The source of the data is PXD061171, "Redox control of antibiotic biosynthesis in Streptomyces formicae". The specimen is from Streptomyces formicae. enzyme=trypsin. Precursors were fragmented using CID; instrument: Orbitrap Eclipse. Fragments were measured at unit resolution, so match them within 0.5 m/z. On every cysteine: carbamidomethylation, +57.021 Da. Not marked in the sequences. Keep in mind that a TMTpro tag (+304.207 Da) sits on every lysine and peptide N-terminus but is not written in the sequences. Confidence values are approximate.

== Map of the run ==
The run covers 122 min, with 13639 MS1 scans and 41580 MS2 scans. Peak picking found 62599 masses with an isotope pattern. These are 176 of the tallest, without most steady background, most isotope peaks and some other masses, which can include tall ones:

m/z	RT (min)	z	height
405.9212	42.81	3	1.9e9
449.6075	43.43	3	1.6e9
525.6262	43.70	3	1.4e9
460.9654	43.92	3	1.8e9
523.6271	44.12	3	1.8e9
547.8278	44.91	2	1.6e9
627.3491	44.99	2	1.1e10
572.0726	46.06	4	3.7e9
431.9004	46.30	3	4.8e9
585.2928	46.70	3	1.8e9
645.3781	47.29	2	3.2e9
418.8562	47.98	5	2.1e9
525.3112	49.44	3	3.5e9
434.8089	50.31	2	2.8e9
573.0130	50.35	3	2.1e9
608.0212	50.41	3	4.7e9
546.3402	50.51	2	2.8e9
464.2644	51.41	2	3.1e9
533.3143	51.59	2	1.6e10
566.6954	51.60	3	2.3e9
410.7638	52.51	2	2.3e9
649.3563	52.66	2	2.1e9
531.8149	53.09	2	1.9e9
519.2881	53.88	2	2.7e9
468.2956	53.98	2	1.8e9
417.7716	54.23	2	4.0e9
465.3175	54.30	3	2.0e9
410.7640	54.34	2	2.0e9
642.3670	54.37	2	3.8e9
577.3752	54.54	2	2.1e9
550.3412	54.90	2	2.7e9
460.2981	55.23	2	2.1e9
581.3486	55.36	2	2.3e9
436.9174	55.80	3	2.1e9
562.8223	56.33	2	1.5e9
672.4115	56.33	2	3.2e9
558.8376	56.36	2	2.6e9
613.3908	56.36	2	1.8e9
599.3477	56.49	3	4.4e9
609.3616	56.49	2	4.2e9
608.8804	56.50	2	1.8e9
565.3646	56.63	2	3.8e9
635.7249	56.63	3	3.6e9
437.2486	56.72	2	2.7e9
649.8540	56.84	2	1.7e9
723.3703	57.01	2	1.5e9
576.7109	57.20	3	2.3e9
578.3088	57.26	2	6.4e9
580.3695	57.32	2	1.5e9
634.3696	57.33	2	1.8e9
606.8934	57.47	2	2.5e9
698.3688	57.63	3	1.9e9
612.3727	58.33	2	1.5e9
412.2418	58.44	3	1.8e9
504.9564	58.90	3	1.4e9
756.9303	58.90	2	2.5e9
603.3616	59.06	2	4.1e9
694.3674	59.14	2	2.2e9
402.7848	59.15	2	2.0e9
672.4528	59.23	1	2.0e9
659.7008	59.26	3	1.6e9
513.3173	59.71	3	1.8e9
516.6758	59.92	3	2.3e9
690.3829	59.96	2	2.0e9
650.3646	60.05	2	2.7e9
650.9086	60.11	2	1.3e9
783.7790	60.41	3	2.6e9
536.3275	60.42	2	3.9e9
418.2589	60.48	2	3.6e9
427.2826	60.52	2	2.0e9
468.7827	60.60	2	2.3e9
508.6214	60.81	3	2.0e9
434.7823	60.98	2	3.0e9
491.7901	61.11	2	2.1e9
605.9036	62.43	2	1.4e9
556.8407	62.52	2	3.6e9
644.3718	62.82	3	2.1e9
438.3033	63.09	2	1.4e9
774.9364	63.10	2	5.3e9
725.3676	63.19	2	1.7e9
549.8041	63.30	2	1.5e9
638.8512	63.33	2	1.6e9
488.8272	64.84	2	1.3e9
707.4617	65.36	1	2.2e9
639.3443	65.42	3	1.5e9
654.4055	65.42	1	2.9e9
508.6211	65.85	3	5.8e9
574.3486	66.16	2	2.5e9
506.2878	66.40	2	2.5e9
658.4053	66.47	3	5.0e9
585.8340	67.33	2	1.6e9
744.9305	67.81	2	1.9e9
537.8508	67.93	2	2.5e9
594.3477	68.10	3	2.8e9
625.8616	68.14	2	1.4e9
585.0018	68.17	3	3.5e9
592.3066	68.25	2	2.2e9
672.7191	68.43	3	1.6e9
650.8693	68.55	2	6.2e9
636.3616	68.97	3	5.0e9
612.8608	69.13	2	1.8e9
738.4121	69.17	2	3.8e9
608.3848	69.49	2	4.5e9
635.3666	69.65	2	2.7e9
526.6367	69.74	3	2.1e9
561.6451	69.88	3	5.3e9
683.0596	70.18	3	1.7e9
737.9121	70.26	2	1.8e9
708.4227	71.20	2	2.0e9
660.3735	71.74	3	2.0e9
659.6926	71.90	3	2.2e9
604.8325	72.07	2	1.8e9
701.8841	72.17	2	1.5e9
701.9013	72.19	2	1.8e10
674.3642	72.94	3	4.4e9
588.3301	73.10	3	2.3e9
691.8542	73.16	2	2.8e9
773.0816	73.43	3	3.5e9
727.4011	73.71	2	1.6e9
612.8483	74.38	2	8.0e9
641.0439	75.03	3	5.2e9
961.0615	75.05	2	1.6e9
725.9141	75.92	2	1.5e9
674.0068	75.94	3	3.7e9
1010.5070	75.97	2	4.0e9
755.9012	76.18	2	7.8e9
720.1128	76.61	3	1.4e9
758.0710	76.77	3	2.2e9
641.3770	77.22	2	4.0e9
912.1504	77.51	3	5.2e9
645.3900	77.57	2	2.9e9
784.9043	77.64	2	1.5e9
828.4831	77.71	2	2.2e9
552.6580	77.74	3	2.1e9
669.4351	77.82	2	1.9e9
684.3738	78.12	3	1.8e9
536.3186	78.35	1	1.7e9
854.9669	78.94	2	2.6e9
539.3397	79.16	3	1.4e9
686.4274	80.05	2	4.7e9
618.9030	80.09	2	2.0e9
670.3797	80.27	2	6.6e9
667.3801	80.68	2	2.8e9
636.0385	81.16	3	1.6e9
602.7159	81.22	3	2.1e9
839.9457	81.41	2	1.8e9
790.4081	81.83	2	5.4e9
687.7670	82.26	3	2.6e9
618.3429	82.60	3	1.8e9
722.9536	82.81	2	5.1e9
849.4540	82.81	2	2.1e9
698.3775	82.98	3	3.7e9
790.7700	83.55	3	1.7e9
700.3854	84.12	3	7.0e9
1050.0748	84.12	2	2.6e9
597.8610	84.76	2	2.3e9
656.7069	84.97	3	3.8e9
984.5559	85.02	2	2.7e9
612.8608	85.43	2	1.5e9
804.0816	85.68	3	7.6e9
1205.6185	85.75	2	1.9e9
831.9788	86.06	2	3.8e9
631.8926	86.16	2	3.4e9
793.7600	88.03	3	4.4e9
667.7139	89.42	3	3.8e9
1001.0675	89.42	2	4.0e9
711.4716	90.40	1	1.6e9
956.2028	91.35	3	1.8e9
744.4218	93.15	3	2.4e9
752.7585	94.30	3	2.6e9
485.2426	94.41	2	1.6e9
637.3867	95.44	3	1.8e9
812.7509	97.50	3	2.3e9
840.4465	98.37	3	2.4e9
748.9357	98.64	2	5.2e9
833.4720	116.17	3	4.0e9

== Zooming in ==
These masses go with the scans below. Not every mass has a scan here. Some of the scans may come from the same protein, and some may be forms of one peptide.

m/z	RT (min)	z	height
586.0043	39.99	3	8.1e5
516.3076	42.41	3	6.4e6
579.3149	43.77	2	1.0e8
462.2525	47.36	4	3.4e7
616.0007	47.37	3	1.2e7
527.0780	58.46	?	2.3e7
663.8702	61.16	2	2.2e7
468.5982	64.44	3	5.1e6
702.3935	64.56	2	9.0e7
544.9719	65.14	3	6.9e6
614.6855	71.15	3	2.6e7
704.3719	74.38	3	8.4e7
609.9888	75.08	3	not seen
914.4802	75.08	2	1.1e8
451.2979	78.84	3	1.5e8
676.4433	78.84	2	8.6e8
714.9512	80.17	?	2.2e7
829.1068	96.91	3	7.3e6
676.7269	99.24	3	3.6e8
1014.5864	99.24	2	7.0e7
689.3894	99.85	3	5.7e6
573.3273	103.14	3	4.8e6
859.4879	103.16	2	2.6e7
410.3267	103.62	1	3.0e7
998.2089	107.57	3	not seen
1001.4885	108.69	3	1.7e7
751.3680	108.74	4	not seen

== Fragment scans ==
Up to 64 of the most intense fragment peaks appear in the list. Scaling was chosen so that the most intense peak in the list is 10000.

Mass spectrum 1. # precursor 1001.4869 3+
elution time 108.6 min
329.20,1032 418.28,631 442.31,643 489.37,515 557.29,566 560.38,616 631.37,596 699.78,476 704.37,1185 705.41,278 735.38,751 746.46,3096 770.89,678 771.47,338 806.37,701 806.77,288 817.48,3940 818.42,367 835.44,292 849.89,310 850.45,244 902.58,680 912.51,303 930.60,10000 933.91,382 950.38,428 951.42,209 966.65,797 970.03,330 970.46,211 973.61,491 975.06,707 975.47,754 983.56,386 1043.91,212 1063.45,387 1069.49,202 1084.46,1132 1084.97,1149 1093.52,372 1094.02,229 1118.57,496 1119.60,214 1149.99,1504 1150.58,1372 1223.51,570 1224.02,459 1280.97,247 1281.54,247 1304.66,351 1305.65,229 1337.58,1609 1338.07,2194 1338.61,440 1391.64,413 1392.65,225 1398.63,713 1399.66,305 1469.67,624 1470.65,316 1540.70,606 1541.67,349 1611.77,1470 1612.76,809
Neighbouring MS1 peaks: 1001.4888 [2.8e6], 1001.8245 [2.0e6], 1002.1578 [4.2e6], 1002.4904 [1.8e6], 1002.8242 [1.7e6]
Peak annotations: 329.20 = y3 +PGR | 442.31 = y4 +L | 557.29 = y5 +D | 704.37 = y6 +F | 817.48 = y7 +I | 1118.57 = y10 +DSV | 1304.66 = y11 +W | 1391.64 = y12 +S | 835.44 = b4 | 1069.49 = b6 +YA | 1398.63 = b9 +DDV | 1469.67 = b10 +A | 1540.70 = b11 +A | 1611.77 = b12 +A | 806.37 = b12^2 | 849.89 = b13^2 +S | 1093.52 = b17^2 | 1149.99 = b18^2 +I | 1338.07 = b21^2 +FDL | 1281.54 = b8-H2O | 933.91 = b14-H2O^2 | 970.46 = a5 | 1084.46 = y20^2 or b17-H2O^2 | 705.41 = y6 M+1 | 1119.60 = y10 M+1 | 1305.65 = y11 M+1 | 1392.65 = y12 M+1 | 1399.66 = b9 M+1 | 1470.65 = b10 M+1 | 1541.67 = b11 M+1 | 1612.76 = b12 M+1
Ranked matches:
  CLEQYADDVAAASWDSVIFDLPGR	0.99
From: Pup ligase PafA-like protein (KY5_1449c, A0A291Q4P5)

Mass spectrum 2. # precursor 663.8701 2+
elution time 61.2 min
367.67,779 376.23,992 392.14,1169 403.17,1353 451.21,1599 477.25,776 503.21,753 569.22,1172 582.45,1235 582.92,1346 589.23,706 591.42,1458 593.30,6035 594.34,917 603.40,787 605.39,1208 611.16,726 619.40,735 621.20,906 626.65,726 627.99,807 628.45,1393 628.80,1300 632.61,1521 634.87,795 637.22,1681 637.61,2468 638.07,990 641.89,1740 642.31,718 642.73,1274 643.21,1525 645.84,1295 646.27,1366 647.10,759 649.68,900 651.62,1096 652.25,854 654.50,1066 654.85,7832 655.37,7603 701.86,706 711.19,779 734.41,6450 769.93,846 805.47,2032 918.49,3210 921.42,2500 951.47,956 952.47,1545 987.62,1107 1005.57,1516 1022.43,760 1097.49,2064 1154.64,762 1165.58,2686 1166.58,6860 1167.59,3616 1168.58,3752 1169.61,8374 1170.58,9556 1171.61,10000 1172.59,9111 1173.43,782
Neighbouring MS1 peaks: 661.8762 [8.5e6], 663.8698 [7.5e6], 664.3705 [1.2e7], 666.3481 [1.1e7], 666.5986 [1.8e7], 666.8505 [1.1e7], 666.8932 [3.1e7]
Peak annotations: 593.30 = y5 | 921.42 = y8 +AQE | 477.25 = b2 +TA | 605.39 = b3 +Q | 734.41 = b4 +E | 805.47 = b5 +A | 918.49 = b6 +L | 1005.57 = b7 +S | 392.14 = y3-NH3 | 987.62 = b7-H2O | 654.85 = precursor-H2O^2 | 594.34 = y5 M+1
Ranked matches:
  TAQEALSFR	0.99
From: Transcriptional regulator, ArsR family (KY5_2024c, A0A291Q606)

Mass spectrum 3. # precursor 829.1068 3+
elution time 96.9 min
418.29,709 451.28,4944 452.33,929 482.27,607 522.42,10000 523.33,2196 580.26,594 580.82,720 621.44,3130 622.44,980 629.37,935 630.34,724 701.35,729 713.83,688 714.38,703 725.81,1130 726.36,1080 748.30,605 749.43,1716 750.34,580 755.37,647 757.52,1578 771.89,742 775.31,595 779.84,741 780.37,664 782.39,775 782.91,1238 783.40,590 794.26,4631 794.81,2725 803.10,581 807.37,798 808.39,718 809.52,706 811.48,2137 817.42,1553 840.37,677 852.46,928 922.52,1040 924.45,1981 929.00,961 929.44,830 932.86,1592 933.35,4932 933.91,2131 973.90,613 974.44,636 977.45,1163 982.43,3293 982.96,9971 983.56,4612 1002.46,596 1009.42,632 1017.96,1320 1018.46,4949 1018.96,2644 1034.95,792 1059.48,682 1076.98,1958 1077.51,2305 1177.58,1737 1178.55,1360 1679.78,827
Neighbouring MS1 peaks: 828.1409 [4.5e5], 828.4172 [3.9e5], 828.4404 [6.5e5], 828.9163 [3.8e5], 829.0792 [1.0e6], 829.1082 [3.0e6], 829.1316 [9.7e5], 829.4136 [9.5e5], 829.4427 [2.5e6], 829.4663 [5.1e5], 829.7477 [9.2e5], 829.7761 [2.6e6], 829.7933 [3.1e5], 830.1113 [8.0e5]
Peak annotations: 451.28 = y1 +K | 522.42 = y2 +A | 621.44 = y3 +V | 807.37 = y4 +W | 922.52 = y5 +D | 418.29 = b1 +L | 749.43 = b4 +ESD | 977.45 = b6 +PM | 1177.58 = b8 +SL | 725.81 = b11^2 +SGE | 782.39 = b12^2 +L | 933.35 = b14^2 +DW | 982.96 = b15^2 +V | 1018.46 = b16^2 +A | 811.48 = y12-H2O^2 | 580.26 = b8-H2O^2 | 452.33 = y1 M+1 | 523.33 = y2 M+1 | 622.44 = y3 M+1 | 750.34 = b4 M+1 | 1178.55 = b8 M+1
Ranked matches:
  LESDPMSLSGELDWVAK	0.99
From: Pup ligase PafA-like protein (KY5_1449c, A0A291Q4P5)

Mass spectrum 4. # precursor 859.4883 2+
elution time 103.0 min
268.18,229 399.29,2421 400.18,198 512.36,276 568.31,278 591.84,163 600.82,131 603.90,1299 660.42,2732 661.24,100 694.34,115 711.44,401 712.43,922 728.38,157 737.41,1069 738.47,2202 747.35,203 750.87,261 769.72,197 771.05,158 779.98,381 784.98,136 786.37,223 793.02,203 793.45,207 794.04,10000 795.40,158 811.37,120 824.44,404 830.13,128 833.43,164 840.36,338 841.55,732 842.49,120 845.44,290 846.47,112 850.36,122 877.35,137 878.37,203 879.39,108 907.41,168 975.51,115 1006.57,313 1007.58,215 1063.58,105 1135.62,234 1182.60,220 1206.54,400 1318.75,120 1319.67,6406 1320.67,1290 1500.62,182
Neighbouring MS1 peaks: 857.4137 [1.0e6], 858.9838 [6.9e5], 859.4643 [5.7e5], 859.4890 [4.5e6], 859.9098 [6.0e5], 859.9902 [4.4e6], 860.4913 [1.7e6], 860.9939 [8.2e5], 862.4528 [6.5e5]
Peak annotations: 399.29 = y4 | 512.36 = y5 +L | 712.43 = y7 +EA | 711.44 = b4 | 1006.57 = b7 +PVV | 1135.62 = b8 +E | 1206.54 = b9 +A | 1319.67 = b10 +L | 793.45 = y8-H2O | 400.18 = y4 M+1 | 1320.67 = b10 M+1
Ranked matches:
  GADYPVVEALPGIL	0.90
From: Phytase-like domain-containing protein (KY5_0552, A0A291Q1F8)

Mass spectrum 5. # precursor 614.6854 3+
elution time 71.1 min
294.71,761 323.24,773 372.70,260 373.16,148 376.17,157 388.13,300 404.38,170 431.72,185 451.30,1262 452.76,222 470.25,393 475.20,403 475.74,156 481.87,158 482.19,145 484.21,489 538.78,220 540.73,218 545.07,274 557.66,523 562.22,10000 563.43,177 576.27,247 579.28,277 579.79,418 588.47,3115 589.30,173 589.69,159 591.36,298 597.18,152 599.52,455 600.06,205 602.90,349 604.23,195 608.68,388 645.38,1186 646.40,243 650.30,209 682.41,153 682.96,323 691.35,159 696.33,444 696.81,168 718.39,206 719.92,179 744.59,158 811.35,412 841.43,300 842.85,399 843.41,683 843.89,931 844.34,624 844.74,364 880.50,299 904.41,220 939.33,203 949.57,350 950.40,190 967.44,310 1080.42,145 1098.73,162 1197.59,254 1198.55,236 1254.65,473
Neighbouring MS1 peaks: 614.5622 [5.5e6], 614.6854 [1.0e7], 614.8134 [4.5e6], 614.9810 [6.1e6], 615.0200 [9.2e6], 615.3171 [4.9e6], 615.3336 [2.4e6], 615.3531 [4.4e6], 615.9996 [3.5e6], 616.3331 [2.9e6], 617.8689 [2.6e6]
Peak annotations: no assignments
Ranked matches: unidentified

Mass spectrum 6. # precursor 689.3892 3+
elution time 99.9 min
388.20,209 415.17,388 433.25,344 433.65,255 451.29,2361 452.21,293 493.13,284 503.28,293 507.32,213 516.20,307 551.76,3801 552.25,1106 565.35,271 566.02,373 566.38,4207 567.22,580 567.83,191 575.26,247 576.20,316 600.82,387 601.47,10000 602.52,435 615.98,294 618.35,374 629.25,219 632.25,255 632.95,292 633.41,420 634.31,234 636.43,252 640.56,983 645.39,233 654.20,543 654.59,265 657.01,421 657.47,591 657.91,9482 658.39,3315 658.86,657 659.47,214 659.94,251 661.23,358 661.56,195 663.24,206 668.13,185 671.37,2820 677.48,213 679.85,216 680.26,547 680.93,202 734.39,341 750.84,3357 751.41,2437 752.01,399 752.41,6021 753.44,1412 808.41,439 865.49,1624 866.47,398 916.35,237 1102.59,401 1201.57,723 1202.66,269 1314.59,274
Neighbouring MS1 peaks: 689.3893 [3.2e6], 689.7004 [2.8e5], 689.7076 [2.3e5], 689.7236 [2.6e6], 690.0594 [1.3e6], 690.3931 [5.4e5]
Peak annotations: 451.29 = y1 +K | 566.38 = y2 +D | 752.41 = y3 +W | 865.49 = y4 +L | 633.41 = b3 +ITN | 1102.59 = b7 | 551.76 = b7^2 | 1201.57 = b8 +V | 601.47 = b8^2 | 657.91 = b9^2 +L | 750.84 = b10^2 +W | 808.41 = b11^2 +D | 734.39 = y3-H2O | 452.21 = y1 M+1 | 567.22 = y2 M+1 | 753.44 = y3 M+1 | 866.47 = y4 M+1 | 1202.66 = b8 M+1
Ranked matches:
  ITNPWDAVLWDK	0.99
From: Pup ligase PafA-like protein (KY5_1449c, A0A291Q4P5)

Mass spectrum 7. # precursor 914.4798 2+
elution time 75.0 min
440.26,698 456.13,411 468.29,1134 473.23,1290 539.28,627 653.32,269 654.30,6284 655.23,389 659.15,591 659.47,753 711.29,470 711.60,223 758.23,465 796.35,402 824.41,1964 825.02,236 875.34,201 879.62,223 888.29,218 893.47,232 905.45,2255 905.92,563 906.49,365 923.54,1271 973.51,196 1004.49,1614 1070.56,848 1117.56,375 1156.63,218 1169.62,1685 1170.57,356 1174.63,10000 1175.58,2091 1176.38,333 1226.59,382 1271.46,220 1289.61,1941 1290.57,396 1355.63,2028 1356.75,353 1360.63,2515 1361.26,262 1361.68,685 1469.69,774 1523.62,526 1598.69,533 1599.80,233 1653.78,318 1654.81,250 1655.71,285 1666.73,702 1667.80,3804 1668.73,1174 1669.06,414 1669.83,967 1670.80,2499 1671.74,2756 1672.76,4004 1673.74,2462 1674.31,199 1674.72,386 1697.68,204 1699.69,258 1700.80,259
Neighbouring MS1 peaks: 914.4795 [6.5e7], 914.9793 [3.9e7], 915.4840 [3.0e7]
Peak annotations: 473.23 = y4 | 659.15 = y6 +GE | 758.23 = y7 +V | 1004.49 = y9 +VF | 1117.56 = y10 +I | 1174.63 = y11 +G | 1289.61 = y12 +D | 1360.63 = y13 +A | 468.29 = b1 +Y | 539.28 = b2 +A | 654.30 = b3 +D | 711.29 = b4 +G | 824.41 = b5 +I | 923.54 = b6 +V | 1070.56 = b7 +F | 1169.62 = b8 +V | 1226.59 = b9 +G | 1355.63 = b10 +E | 1469.69 = b11 +N | 1653.78 = b13 +PS | 456.13 = y4-NH3 | 1156.63 = y11-H2O | 440.26 = a1 | 796.35 = a5 | 905.45 = y8 or b6-H2O | 655.23 = b3 M+1 | 1170.57 = b8 M+1 | 1175.58 = y11 M+1 | 1290.57 = y12 M+1 | 1356.75 = b10 M+1 | 1654.81 = b13 M+1
Ranked matches:
  YADGIVFVGENPSR	0.99
From: Proteasome subunit alpha (prcA, A0A291Q4N4)

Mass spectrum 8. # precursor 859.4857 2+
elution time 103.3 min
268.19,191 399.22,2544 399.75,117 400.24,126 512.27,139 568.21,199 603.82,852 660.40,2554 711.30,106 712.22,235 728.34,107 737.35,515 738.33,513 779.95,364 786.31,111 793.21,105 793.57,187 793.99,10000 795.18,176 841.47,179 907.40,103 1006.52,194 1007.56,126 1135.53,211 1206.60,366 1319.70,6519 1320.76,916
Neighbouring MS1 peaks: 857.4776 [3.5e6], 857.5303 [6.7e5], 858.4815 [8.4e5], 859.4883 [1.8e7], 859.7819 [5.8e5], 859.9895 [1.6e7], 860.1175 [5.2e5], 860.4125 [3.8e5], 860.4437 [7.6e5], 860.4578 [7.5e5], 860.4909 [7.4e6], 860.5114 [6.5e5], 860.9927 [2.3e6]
Same precursor as scan 4 and at about the same time. Recurring here: that scan's b4, b7, b8, b9, b10, y4, y5 and y7.
Peak annotations: 399.22 = y4 | 512.27 = y5 +L | 712.22 = y7 +EA | 711.30 = b4 | 907.40 = b6 +PV | 1006.52 = b7 +V | 1135.53 = b8 +E | 1206.60 = b9 +A | 1319.70 = b10 +L | 1320.76 = b10 M+1
Ranked matches:
  GADYPVVEALPGIL	0.90
From: Phytase-like domain-containing protein (KY5_0552, A0A291Q1F8)

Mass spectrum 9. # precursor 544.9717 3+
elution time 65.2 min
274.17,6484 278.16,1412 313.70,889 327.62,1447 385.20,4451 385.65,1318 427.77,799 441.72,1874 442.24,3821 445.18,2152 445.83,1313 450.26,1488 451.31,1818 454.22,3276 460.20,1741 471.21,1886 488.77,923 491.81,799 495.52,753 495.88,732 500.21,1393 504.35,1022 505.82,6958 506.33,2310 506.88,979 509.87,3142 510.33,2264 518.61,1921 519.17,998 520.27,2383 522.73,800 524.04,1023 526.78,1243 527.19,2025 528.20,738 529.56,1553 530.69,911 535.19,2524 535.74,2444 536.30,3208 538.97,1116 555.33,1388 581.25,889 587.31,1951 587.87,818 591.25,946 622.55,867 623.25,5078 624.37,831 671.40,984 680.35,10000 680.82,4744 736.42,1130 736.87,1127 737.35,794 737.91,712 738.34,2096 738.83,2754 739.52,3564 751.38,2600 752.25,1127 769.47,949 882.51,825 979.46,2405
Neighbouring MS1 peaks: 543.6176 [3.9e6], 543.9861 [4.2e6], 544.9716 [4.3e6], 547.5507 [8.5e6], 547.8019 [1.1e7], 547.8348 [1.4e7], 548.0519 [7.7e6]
Peak annotations: 274.17 = y2 +VR | 460.20 = y4 +AD | 623.25 = y5 +Y | 751.38 = y6 +Q | 979.46 = y8 +DL | 442.24 = b1 +H | 555.33 = b2 +L | 278.16 = b2^2 | 769.47 = b4 +VD | 385.20 = b4^2 | 882.51 = b5 +L | 441.72 = b5^2 | 505.82 = b6^2 +Q | 680.35 = b9^2 +YAD | 587.31 = b7^2 or y10-H2O^2 | 624.37 = y5 M+1 | 752.25 = y6 M+1
Ranked matches:
  HLVDLQYADVR	0.99
From: Pup ligase PafA-like protein (KY5_1449c, A0A291Q4P5)

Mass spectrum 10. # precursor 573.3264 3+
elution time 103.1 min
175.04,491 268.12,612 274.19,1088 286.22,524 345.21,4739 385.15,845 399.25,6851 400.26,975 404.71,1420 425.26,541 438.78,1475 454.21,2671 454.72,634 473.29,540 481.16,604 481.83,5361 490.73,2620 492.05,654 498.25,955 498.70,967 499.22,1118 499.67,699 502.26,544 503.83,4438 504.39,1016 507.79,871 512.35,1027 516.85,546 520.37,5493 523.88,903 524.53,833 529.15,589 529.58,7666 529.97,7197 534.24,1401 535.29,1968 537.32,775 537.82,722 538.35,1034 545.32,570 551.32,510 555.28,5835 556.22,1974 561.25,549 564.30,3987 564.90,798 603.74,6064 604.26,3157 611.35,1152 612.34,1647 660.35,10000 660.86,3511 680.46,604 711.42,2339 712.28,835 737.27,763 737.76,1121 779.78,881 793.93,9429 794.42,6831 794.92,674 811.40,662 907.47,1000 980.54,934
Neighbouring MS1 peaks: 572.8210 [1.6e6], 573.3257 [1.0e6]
Same neutral mass as scan 8, at another charge and at about the same time. The peaks in common include scan 8's b4, b6, y4 and y5.
Peak annotations: 399.25 = y4 | 512.35 = y5 +L | 811.40 = y8 +VEA | 711.42 = b4 | 907.47 = b6 +PV | 503.83 = b7^2 +V | 603.74 = b9^2 +EA | 660.35 = b10^2 +L | 737.76 = b12^2 +PG | 793.93 = b13^2 +I | 520.37 = a3 | 400.26 = y4 M+1
Ranked matches:
  GADYPVVEALPGIL	0.90
From: Phytase-like domain-containing protein (KY5_0552, A0A291Q1F8)

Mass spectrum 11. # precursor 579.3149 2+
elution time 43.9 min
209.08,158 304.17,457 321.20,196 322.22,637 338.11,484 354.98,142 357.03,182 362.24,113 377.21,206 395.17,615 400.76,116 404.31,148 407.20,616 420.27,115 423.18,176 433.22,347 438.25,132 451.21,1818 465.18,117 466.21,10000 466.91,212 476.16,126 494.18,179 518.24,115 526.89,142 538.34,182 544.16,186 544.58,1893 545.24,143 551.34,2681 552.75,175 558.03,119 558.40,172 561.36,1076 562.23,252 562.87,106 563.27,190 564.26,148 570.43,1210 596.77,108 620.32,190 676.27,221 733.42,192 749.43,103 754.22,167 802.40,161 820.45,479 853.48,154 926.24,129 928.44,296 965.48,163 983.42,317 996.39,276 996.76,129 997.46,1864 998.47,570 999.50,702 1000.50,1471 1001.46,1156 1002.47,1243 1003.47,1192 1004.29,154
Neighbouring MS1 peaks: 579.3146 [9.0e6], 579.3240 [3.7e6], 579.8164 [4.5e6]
Peak annotations: 338.11 = y2 +YR | 676.27 = b5 | 820.45 = b7 +GS | 983.42 = b8 +Y | 407.20 = y3-H2O | 570.43 = precursor-H2O^2
Ranked matches:
  GGGSLGSYR	0.90
From: Uncharacterized protein (KY5_6373, A0A291QI48)

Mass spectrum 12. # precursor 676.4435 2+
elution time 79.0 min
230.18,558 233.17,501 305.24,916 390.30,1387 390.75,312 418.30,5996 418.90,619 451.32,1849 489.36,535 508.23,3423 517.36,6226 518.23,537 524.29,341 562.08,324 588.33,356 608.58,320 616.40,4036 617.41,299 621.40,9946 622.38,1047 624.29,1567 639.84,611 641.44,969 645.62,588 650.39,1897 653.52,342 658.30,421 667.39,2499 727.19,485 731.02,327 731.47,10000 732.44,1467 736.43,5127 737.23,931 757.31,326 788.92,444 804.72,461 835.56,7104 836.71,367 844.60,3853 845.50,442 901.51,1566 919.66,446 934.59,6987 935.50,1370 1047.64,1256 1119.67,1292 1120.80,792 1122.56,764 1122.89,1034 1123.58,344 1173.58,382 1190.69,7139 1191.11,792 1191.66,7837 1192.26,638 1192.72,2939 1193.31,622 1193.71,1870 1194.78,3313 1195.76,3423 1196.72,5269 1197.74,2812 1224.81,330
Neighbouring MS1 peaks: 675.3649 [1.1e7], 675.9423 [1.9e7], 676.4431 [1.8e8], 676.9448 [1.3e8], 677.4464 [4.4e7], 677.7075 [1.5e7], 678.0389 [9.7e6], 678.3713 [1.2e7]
Peak annotations: 451.32 = y1 +K | 508.23 = y2 +G | 621.40 = y3 +L | 736.43 = y4 +D | 835.56 = y5 +V | 934.59 = y6 +V | 418.30 = b1 +L | 517.36 = b2 +V | 616.40 = b3 +V | 731.47 = b4 +D | 844.60 = b5 +L | 901.51 = b6 +G | 390.30 = a1 | 489.36 = a2 | 667.39 = precursor-H2O^2 | 518.23 = b2 M+1 | 617.41 = b3 M+1 | 622.38 = y3 M+1 | 732.44 = b4 M+1 | 836.71 = y5 M+1 | 845.50 = b5 M+1 | 935.50 = y6 M+1
Ranked matches:
  LVVDLGK	0.99
From: Phytase-like domain-containing protein (KY5_0552, A0A291Q1F8)

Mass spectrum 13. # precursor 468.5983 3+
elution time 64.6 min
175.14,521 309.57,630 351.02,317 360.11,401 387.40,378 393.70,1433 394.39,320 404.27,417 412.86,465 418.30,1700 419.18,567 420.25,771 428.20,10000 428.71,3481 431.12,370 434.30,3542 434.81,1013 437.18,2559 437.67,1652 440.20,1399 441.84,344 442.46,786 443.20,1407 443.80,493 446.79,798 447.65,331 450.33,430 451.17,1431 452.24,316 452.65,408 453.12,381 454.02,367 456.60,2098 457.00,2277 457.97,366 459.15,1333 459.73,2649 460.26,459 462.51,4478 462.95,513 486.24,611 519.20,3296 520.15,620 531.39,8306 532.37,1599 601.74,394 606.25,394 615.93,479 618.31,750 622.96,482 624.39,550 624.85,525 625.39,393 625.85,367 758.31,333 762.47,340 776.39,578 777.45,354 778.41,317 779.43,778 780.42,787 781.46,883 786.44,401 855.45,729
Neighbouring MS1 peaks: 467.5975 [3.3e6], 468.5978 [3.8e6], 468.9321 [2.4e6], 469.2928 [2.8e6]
Peak annotations: 175.14 = y1 +R | 404.27 = y3 +ND | 519.20 = y4 +D | 618.31 = y5 +V | 776.39 = y7 +GT | 437.18 = y8^2 +P | 418.30 = b1 +L | 531.39 = b2 +L | 786.44 = b5 +PGT | 393.70 = b5^2 | 443.20 = b6^2 +V | 428.20 = y8-H2O^2 | 434.30 = b6-H2O^2 | 462.51 = precursor-H2O^3 | 419.18 = b1 M+1 | 520.15 = y4 M+1 | 532.37 = b2 M+1 | 777.45 = y7 M+1
Ranked matches:
  LLPGTVDNDR	0.99
From: Phytase-like domain-containing protein (KY5_0552, A0A291Q1F8)

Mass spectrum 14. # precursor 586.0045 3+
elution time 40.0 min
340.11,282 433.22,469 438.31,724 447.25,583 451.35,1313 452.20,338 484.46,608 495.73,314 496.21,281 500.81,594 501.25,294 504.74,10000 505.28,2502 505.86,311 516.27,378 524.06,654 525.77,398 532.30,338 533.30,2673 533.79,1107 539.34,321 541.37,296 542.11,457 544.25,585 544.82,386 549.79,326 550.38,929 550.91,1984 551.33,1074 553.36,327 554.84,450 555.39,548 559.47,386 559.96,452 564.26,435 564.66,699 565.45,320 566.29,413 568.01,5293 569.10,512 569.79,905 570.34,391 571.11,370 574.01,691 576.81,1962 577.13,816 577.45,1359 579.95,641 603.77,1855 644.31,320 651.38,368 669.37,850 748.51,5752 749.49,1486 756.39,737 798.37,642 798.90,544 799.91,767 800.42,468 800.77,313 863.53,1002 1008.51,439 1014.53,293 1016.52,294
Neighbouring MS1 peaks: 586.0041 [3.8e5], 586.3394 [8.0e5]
Peak annotations: 451.35 = y1 +K | 748.51 = y4 +PSL | 863.53 = y5 +D | 500.81 = y6^2 +H | 669.37 = b3 +HQV | 756.39 = b4 +S | 447.25 = b5^2 +H | 1008.51 = b6 +D | 504.74 = b6^2 | 452.20 = y1 M+1 | 749.49 = y4 M+1
Ranked matches:
  HQVSHDPSLK	0.99
From: Pup ligase PafA-like protein (KY5_1449c, A0A291Q4P5)

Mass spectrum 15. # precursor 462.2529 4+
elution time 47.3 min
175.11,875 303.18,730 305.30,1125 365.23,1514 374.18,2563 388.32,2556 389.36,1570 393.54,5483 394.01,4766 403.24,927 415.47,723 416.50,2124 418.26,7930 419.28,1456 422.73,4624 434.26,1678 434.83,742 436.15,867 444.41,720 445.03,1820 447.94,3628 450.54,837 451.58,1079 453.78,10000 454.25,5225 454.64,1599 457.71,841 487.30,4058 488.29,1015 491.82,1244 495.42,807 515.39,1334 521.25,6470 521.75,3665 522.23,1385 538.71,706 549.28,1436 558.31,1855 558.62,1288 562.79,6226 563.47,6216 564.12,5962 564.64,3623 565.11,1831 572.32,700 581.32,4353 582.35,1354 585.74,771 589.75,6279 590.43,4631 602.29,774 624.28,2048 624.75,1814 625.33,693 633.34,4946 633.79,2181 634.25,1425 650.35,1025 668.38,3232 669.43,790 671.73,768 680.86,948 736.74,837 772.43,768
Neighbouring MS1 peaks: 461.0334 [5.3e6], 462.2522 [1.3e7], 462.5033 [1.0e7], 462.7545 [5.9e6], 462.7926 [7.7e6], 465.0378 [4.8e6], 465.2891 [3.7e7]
Peak annotations: 175.11 = y1 +R | 303.18 = y2 +Q | 374.18 = y3 +A | 487.30 = y4 +L | 602.29 = y5 +D | 521.25 = y9^2 | 589.75 = y10^2 +H | 393.54 = y10^3 | 633.34 = y11^2 +S | 422.73 = y11^3 | 418.26 = b1 +L | 581.32 = b2 +Y | 668.38 = b3 +S | 403.24 = b4^2 +H | 538.71 = b6^2 +DR | 772.43 = b11^2 | 650.35 = b3-H2O | 457.71 = precursor-H2O^4 | 419.28 = b1 M+1 | 488.29 = y4 M+1 | 582.35 = b2 M+1 | 669.43 = b3 M+1
Ranked matches:
  LYSHDRPADLAQR	0.99
From: N-acetyltransferase domain-containing protein (KY5_0339, A0A291Q1H0)

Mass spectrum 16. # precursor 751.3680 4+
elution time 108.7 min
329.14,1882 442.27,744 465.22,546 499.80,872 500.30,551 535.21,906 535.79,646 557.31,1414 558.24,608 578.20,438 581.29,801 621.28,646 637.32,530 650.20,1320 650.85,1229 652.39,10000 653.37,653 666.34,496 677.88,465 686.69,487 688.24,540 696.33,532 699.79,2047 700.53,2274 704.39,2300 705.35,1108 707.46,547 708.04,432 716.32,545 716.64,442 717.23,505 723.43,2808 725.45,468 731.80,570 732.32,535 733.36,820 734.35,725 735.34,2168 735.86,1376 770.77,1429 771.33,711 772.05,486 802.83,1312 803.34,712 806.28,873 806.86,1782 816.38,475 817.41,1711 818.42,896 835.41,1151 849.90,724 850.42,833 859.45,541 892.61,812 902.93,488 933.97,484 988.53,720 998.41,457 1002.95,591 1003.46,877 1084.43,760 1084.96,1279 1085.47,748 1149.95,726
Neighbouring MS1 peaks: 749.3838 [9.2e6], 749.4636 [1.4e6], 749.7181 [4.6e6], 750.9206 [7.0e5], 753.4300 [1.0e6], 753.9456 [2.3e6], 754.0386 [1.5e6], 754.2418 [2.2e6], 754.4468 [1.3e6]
The same neutral mass as scan 1, at another charge and at about the same time. Recurring here: that scan's b4, b12^2, b13^2, y3, y4, y5, y6 and y7.
Peak annotations: 329.14 = y3 +PGR | 442.27 = y4 +L | 557.31 = y5 +D | 704.39 = y6 +F | 817.41 = y7 +I | 696.33 = y12^2 | 731.80 = y13^2 +A | 802.83 = y15^2 +AA | 1002.95 = y19^2 | 465.22 = b1 +C | 707.46 = b3 +LE | 835.41 = b4 +Q | 998.41 = b5 +Y | 499.80 = b5^2 | 535.21 = b6^2 +A | 699.79 = b9^2 +DDV | 735.34 = b10^2 +A | 806.86 = b12^2 +AA | 849.90 = b13^2 +S | 558.24 = y5 M+1 | 705.35 = y6 M+1 | 818.42 = y7 M+1
Ranked matches:
  CLEQYADDVAAASWDSVIFDLPGR	0.99
From: Pup ligase PafA-like protein (KY5_1449c, A0A291Q4P5)

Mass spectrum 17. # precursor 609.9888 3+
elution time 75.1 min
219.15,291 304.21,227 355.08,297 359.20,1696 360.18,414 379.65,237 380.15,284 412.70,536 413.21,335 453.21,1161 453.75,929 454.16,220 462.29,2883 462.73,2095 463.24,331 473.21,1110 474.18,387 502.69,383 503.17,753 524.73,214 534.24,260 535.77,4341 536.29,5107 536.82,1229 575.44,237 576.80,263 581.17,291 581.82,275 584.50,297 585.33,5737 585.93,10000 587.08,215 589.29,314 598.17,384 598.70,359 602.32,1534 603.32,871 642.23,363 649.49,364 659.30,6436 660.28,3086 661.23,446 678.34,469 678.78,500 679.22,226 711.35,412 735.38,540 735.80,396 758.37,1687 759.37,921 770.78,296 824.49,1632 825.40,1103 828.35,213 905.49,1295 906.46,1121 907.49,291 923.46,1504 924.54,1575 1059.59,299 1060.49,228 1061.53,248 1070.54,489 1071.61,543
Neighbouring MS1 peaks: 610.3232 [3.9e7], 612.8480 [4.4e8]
The same neutral mass as scan 7, at another charge and at about the same time. The peaks in common include scan 7's b4, b5, b6, b7, y4, y6 and y7.
Peak annotations: 359.20 = y3 +PSR | 473.21 = y4 +N | 602.32 = y5 +E | 659.30 = y6 +G | 758.37 = y7 +V | 379.65 = y7^2 | 905.49 = y8 +F | 453.21 = y8^2 | 502.69 = y9^2 +V | 711.35 = b4 | 824.49 = b5 +I | 923.46 = b6 +V | 462.29 = b6^2 | 1070.54 = b7 +F | 536.29 = b7^2 | 585.33 = b8^2 +V | 678.34 = b10^2 +GE | 735.38 = b11^2 +N | 642.23 = y6-NH3 | 360.18 = y3 M+1 | 474.18 = y4 M+1 | 660.28 = y6 M+1 | 759.37 = y7 M+1 | 825.40 = b5 M+1
Ranked matches:
  YADGIVFVGENPSR	0.99
From: Proteasome subunit alpha (prcA, A0A291Q4N4)

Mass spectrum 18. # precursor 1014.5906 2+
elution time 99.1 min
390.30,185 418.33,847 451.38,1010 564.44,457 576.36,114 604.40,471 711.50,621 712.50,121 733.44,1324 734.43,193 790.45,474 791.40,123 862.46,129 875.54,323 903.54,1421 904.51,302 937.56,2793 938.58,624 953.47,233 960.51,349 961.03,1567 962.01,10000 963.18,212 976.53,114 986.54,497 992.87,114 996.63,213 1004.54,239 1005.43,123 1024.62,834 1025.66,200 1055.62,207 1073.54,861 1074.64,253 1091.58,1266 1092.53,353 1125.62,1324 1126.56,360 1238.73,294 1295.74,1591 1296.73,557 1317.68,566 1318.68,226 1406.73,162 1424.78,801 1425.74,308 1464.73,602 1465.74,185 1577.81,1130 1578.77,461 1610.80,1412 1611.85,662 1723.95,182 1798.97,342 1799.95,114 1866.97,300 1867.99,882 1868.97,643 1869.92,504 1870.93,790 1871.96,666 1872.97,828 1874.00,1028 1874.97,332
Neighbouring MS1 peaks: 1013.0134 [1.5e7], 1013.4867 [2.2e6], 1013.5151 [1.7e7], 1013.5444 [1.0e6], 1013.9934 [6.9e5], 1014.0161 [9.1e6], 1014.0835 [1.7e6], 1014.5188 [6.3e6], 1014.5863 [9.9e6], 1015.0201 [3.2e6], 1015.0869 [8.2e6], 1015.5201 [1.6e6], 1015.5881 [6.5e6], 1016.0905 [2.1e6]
Peak annotations: 451.38 = y1 +K | 564.44 = y2 +L | 711.50 = y3 +F | 937.56 = y5 +PE | 1024.62 = y6 +S | 1125.62 = y7 +T | 1238.73 = y8 +L | 1295.74 = y9 +G | 1424.78 = y10 +E | 1610.80 = y11 +W | 418.33 = b1 +L | 604.40 = b2 +W | 733.44 = b3 +E | 790.45 = b4 +G | 903.54 = b5 +L | 1004.54 = b6 +T | 1091.58 = b7 +S | 1317.68 = b9 +PE | 1464.73 = b10 +F | 1577.81 = b11 +L | 1406.73 = y10-H2O | 986.54 = b6-H2O | 1073.54 = b7-H2O | 390.30 = a1 | 576.36 = a2 | 875.54 = a5 | 712.50 = y3 M+1 | 734.43 = b3 M+1 | 791.40 = b4 M+1 | 904.51 = b5 M+1 | 938.58 = y5 M+1 | 1005.43 = b6 M+1 | 1025.66 = y6 M+1 | 1074.64 = b7-H2O M+1 | 1092.53 = b7 M+1 | 1126.56 = y7 M+1 | 1296.73 = y9 M+1 | 1318.68 = b9 M+1 | 1425.74 = y10 M+1 | 1465.74 = b10 M+1 | 1578.77 = b11 M+1 | 1611.85 = y11 M+1
Ranked matches:
  LWEGLTSPEFLK	0.99
From: Transcriptional regulator, ArsR family (KY5_7522c, A0A291QL40)

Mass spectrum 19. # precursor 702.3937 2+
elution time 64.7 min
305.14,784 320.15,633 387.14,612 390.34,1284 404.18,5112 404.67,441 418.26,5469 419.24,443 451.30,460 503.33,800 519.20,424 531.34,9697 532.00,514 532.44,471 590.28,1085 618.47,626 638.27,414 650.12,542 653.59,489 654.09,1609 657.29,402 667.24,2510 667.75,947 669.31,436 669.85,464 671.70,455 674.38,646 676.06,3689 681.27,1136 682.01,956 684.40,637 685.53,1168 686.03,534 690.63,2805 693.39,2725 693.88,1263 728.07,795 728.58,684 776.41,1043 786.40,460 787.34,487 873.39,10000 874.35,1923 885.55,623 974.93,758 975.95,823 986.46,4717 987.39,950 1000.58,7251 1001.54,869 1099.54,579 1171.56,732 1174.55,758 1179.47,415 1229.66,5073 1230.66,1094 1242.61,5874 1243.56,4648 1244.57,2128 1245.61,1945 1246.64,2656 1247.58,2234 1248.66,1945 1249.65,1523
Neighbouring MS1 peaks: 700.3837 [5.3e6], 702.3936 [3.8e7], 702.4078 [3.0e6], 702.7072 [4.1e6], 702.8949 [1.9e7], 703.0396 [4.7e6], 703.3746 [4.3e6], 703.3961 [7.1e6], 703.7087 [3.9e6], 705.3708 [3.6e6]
Same neutral mass as scan 13, at another charge and at about the same time. The peaks in common include scan 13's b1, b2, b5, y3, y4 and y7.
Peak annotations: 404.18 = y3 +NDR | 519.20 = y4 +D | 776.41 = y7 +GTV | 873.39 = y8 +P | 986.46 = y9 +L | 418.26 = b1 +L | 531.34 = b2 +L | 685.53 = b4 +PG | 786.40 = b5 +T | 885.55 = b6 +V | 1000.58 = b7 +D | 1229.66 = b9 +ND | 387.14 = y3-NH3 | 390.34 = a1 | 503.33 = a2 | 693.39 = precursor-H2O^2 | 419.24 = b1 M+1 | 874.35 = y8 M+1 | 987.39 = y9 M+1 | 1001.54 = b7 M+1 | 1230.66 = b9 M+1
Ranked matches:
  LLPGTVDNDR	0.99
From: Phytase-like domain-containing protein (KY5_0552, A0A291Q1F8)

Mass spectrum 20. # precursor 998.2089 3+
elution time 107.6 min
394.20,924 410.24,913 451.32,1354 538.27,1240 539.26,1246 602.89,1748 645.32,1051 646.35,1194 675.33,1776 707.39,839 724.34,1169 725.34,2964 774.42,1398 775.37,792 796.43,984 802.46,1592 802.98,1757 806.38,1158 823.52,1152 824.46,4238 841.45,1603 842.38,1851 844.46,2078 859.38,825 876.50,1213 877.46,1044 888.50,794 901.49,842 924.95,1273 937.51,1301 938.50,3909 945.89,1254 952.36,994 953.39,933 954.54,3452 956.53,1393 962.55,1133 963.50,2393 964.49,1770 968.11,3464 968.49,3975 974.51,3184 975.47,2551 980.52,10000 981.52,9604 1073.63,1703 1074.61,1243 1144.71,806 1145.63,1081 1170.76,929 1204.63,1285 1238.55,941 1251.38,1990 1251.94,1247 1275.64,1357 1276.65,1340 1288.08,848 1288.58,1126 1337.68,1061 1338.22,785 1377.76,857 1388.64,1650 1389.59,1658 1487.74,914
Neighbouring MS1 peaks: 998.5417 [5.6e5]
Peak annotations: 675.33 = y5 | 774.42 = y6 +V | 974.51 = y8 +SL | 1073.63 = y9 +V | 1388.64 = y12 +DEA | 1487.74 = y13 +V | 876.50 = b7 | 963.50 = b8 +S | 1204.63 = b10 +QL | 802.46 = b14^2 | 924.95 = b16^2 +DE | 956.53 = y8-H2O | 1144.71 = y10 or y21^2 | 775.37 = y6 M+1 | 964.49 = b8 M+1 | 1074.61 = y9 M+1 | 1389.59 = y12 M+1
Ranked matches:
  VAGTATASQLATQVDEAVSLVSYHLR at M+1	0.90
From: Transcriptional regulator, ArsR family (KY5_2024c, A0A291Q606)

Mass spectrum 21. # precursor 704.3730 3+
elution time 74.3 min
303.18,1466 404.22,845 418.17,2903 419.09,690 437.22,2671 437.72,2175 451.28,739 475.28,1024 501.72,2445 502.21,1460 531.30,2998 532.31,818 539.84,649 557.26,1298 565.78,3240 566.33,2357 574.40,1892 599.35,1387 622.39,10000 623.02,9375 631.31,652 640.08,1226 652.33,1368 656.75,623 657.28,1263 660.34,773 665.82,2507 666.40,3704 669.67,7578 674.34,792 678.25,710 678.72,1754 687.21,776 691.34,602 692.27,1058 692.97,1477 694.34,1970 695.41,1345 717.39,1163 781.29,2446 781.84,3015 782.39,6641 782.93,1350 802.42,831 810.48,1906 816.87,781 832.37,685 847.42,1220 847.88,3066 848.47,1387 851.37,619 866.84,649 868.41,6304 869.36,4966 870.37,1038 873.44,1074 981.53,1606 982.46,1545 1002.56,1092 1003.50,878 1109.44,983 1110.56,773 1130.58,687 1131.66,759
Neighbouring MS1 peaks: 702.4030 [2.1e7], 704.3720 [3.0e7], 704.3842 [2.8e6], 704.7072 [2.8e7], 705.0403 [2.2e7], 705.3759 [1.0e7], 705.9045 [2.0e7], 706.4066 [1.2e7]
Peak annotations: 303.18 = y2 +QR | 418.17 = y3 +D | 531.30 = y4 +L | 694.34 = y5 +Y | 781.29 = y6 +S | 868.41 = y7 +S | 981.53 = y8 +I | 1109.44 = y9 +Q | 404.22 = b1 +V | 475.28 = b2 +A | 574.40 = b3 +V | 631.31 = b4 +G | 802.42 = b6 +GN | 873.44 = b7 +A | 1002.56 = b8 +E | 501.72 = b8^2 | 1130.58 = b9 +Q | 565.78 = b9^2 | 622.39 = b10^2 +I | 665.82 = b11^2 +S | 847.88 = b14^2 +SYL | 851.37 = y7-NH3 | 781.84 = b13-H2O^2 | 660.34 = a5 | 419.09 = y3 M+1 | 532.31 = y4 M+1 | 1003.50 = b8 M+1 | 1110.56 = y9 M+1
Ranked matches:
  VAVGGNAEQISSYLDQR	0.99
From: Proteasome subunit alpha (prcA, A0A291Q4N4)

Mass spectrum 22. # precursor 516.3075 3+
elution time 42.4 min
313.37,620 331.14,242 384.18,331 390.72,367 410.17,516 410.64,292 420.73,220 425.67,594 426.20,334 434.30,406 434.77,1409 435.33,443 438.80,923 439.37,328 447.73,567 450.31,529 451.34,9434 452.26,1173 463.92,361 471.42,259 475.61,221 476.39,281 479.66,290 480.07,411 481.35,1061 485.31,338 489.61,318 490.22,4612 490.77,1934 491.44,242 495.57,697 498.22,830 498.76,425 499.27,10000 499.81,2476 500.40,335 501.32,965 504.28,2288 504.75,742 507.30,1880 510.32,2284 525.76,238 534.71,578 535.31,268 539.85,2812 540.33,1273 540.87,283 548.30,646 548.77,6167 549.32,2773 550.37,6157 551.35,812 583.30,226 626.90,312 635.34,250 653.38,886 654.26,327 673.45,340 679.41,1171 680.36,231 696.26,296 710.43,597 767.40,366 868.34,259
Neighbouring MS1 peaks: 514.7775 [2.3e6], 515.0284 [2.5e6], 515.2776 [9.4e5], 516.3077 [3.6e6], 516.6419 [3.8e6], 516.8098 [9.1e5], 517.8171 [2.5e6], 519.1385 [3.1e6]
Peak annotations: no assignments
Ranked matches: none found

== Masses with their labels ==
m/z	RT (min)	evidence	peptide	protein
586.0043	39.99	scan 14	HQVSHDPSLK	Pup ligase PafA-like protein (A0A291Q4P5)
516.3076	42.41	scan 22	unlabelled	-
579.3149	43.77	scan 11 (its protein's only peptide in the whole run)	GGGSLGSYR	Uncharacterized protein (A0A291QI48) (rests on one peptide)
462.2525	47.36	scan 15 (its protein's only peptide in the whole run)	LYSHDRPADLAQR	N-acetyltransferase domain-containing protein (A0A291Q1H0) (rests on one peptide)
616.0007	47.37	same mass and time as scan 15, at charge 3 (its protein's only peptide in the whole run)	LYSHDRPADLAQR	N-acetyltransferase domain-containing protein (A0A291Q1H0) (rests on one peptide)
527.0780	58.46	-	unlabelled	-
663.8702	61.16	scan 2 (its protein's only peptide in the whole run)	TAQEALSFR	Transcriptional regulator, ArsR family (A0A291Q606) (rests on one peptide)
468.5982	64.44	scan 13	LLPGTVDNDR	Phytase-like domain-containing protein (A0A291Q1F8)
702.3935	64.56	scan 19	LLPGTVDNDR	Phytase-like domain-containing protein (A0A291Q1F8)
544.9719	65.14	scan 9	HLVDLQYADVR	Pup ligase PafA-like protein (A0A291Q4P5)
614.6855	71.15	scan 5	unlabelled	-
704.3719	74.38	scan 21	VAVGGNAEQISSYLDQR	prcA
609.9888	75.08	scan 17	YADGIVFVGENPSR	prcA
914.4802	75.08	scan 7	YADGIVFVGENPSR	prcA
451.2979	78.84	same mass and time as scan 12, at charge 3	LVVDLGK	Phytase-like domain-containing protein (A0A291Q1F8)
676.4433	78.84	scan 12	LVVDLGK	Phytase-like domain-containing protein (A0A291Q1F8)
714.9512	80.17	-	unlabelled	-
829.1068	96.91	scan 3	LESDPMSLSGELDWVAK	Pup ligase PafA-like protein (A0A291Q4P5)
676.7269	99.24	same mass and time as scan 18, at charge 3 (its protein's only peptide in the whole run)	LWEGLTSPEFLK	Transcriptional regulator, ArsR family (A0A291QL40) (rests on one peptide)
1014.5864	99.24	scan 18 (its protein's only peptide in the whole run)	LWEGLTSPEFLK	Transcriptional regulator, ArsR family (A0A291QL40) (rests on one peptide)
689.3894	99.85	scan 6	ITNPWDAVLWDK	Pup ligase PafA-like protein (A0A291Q4P5)
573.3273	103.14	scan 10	GADYPVVEALPGIL	Phytase-like domain-containing protein (A0A291Q1F8)
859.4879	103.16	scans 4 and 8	GADYPVVEALPGIL	Phytase-like domain-containing protein (A0A291Q1F8)
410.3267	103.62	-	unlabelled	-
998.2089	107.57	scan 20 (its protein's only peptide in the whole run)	VAGTATASQLATQVDEAVSLVSYHLR at M+1	Transcriptional regulator, ArsR family (A0A291Q606) (rests on one peptide)
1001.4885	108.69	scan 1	CLEQYADDVAAASWDSVIFDLPGR	Pup ligase PafA-like protein (A0A291Q4P5)
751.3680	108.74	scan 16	CLEQYADDVAAASWDSVIFDLPGR	Pup ligase PafA-like protein (A0A291Q4P5)

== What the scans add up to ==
- Scans 1, 3, 6, 9, 14 and 16: 5 peptides of Pup ligase PafA-like protein (KY5_1449c, A0A291Q4P5). These scans cover residues 106-117, 288-297, 351-367, 388-398 and 441-464 of its 503 residues.
- Scans 2 and 20: 2 peptides of Transcriptional regulator, ArsR family (KY5_2024c, A0A291Q606). These scans cover residues 38-63 and 88-96 of its 202 residues.
- Scans 4, 8, 10, 12, 13 and 19: 3 peptides of Phytase-like domain-containing protein (KY5_0552, A0A291Q1F8). These scans cover residues 70-79, 230-243 and 389-395 of its 455 residues.
- Scans 7, 17 and 21: 2 peptides of Proteasome subunit alpha (prcA, A0A291Q4N4). These scans cover residues 35-48 and 153-169 of its 261 residues.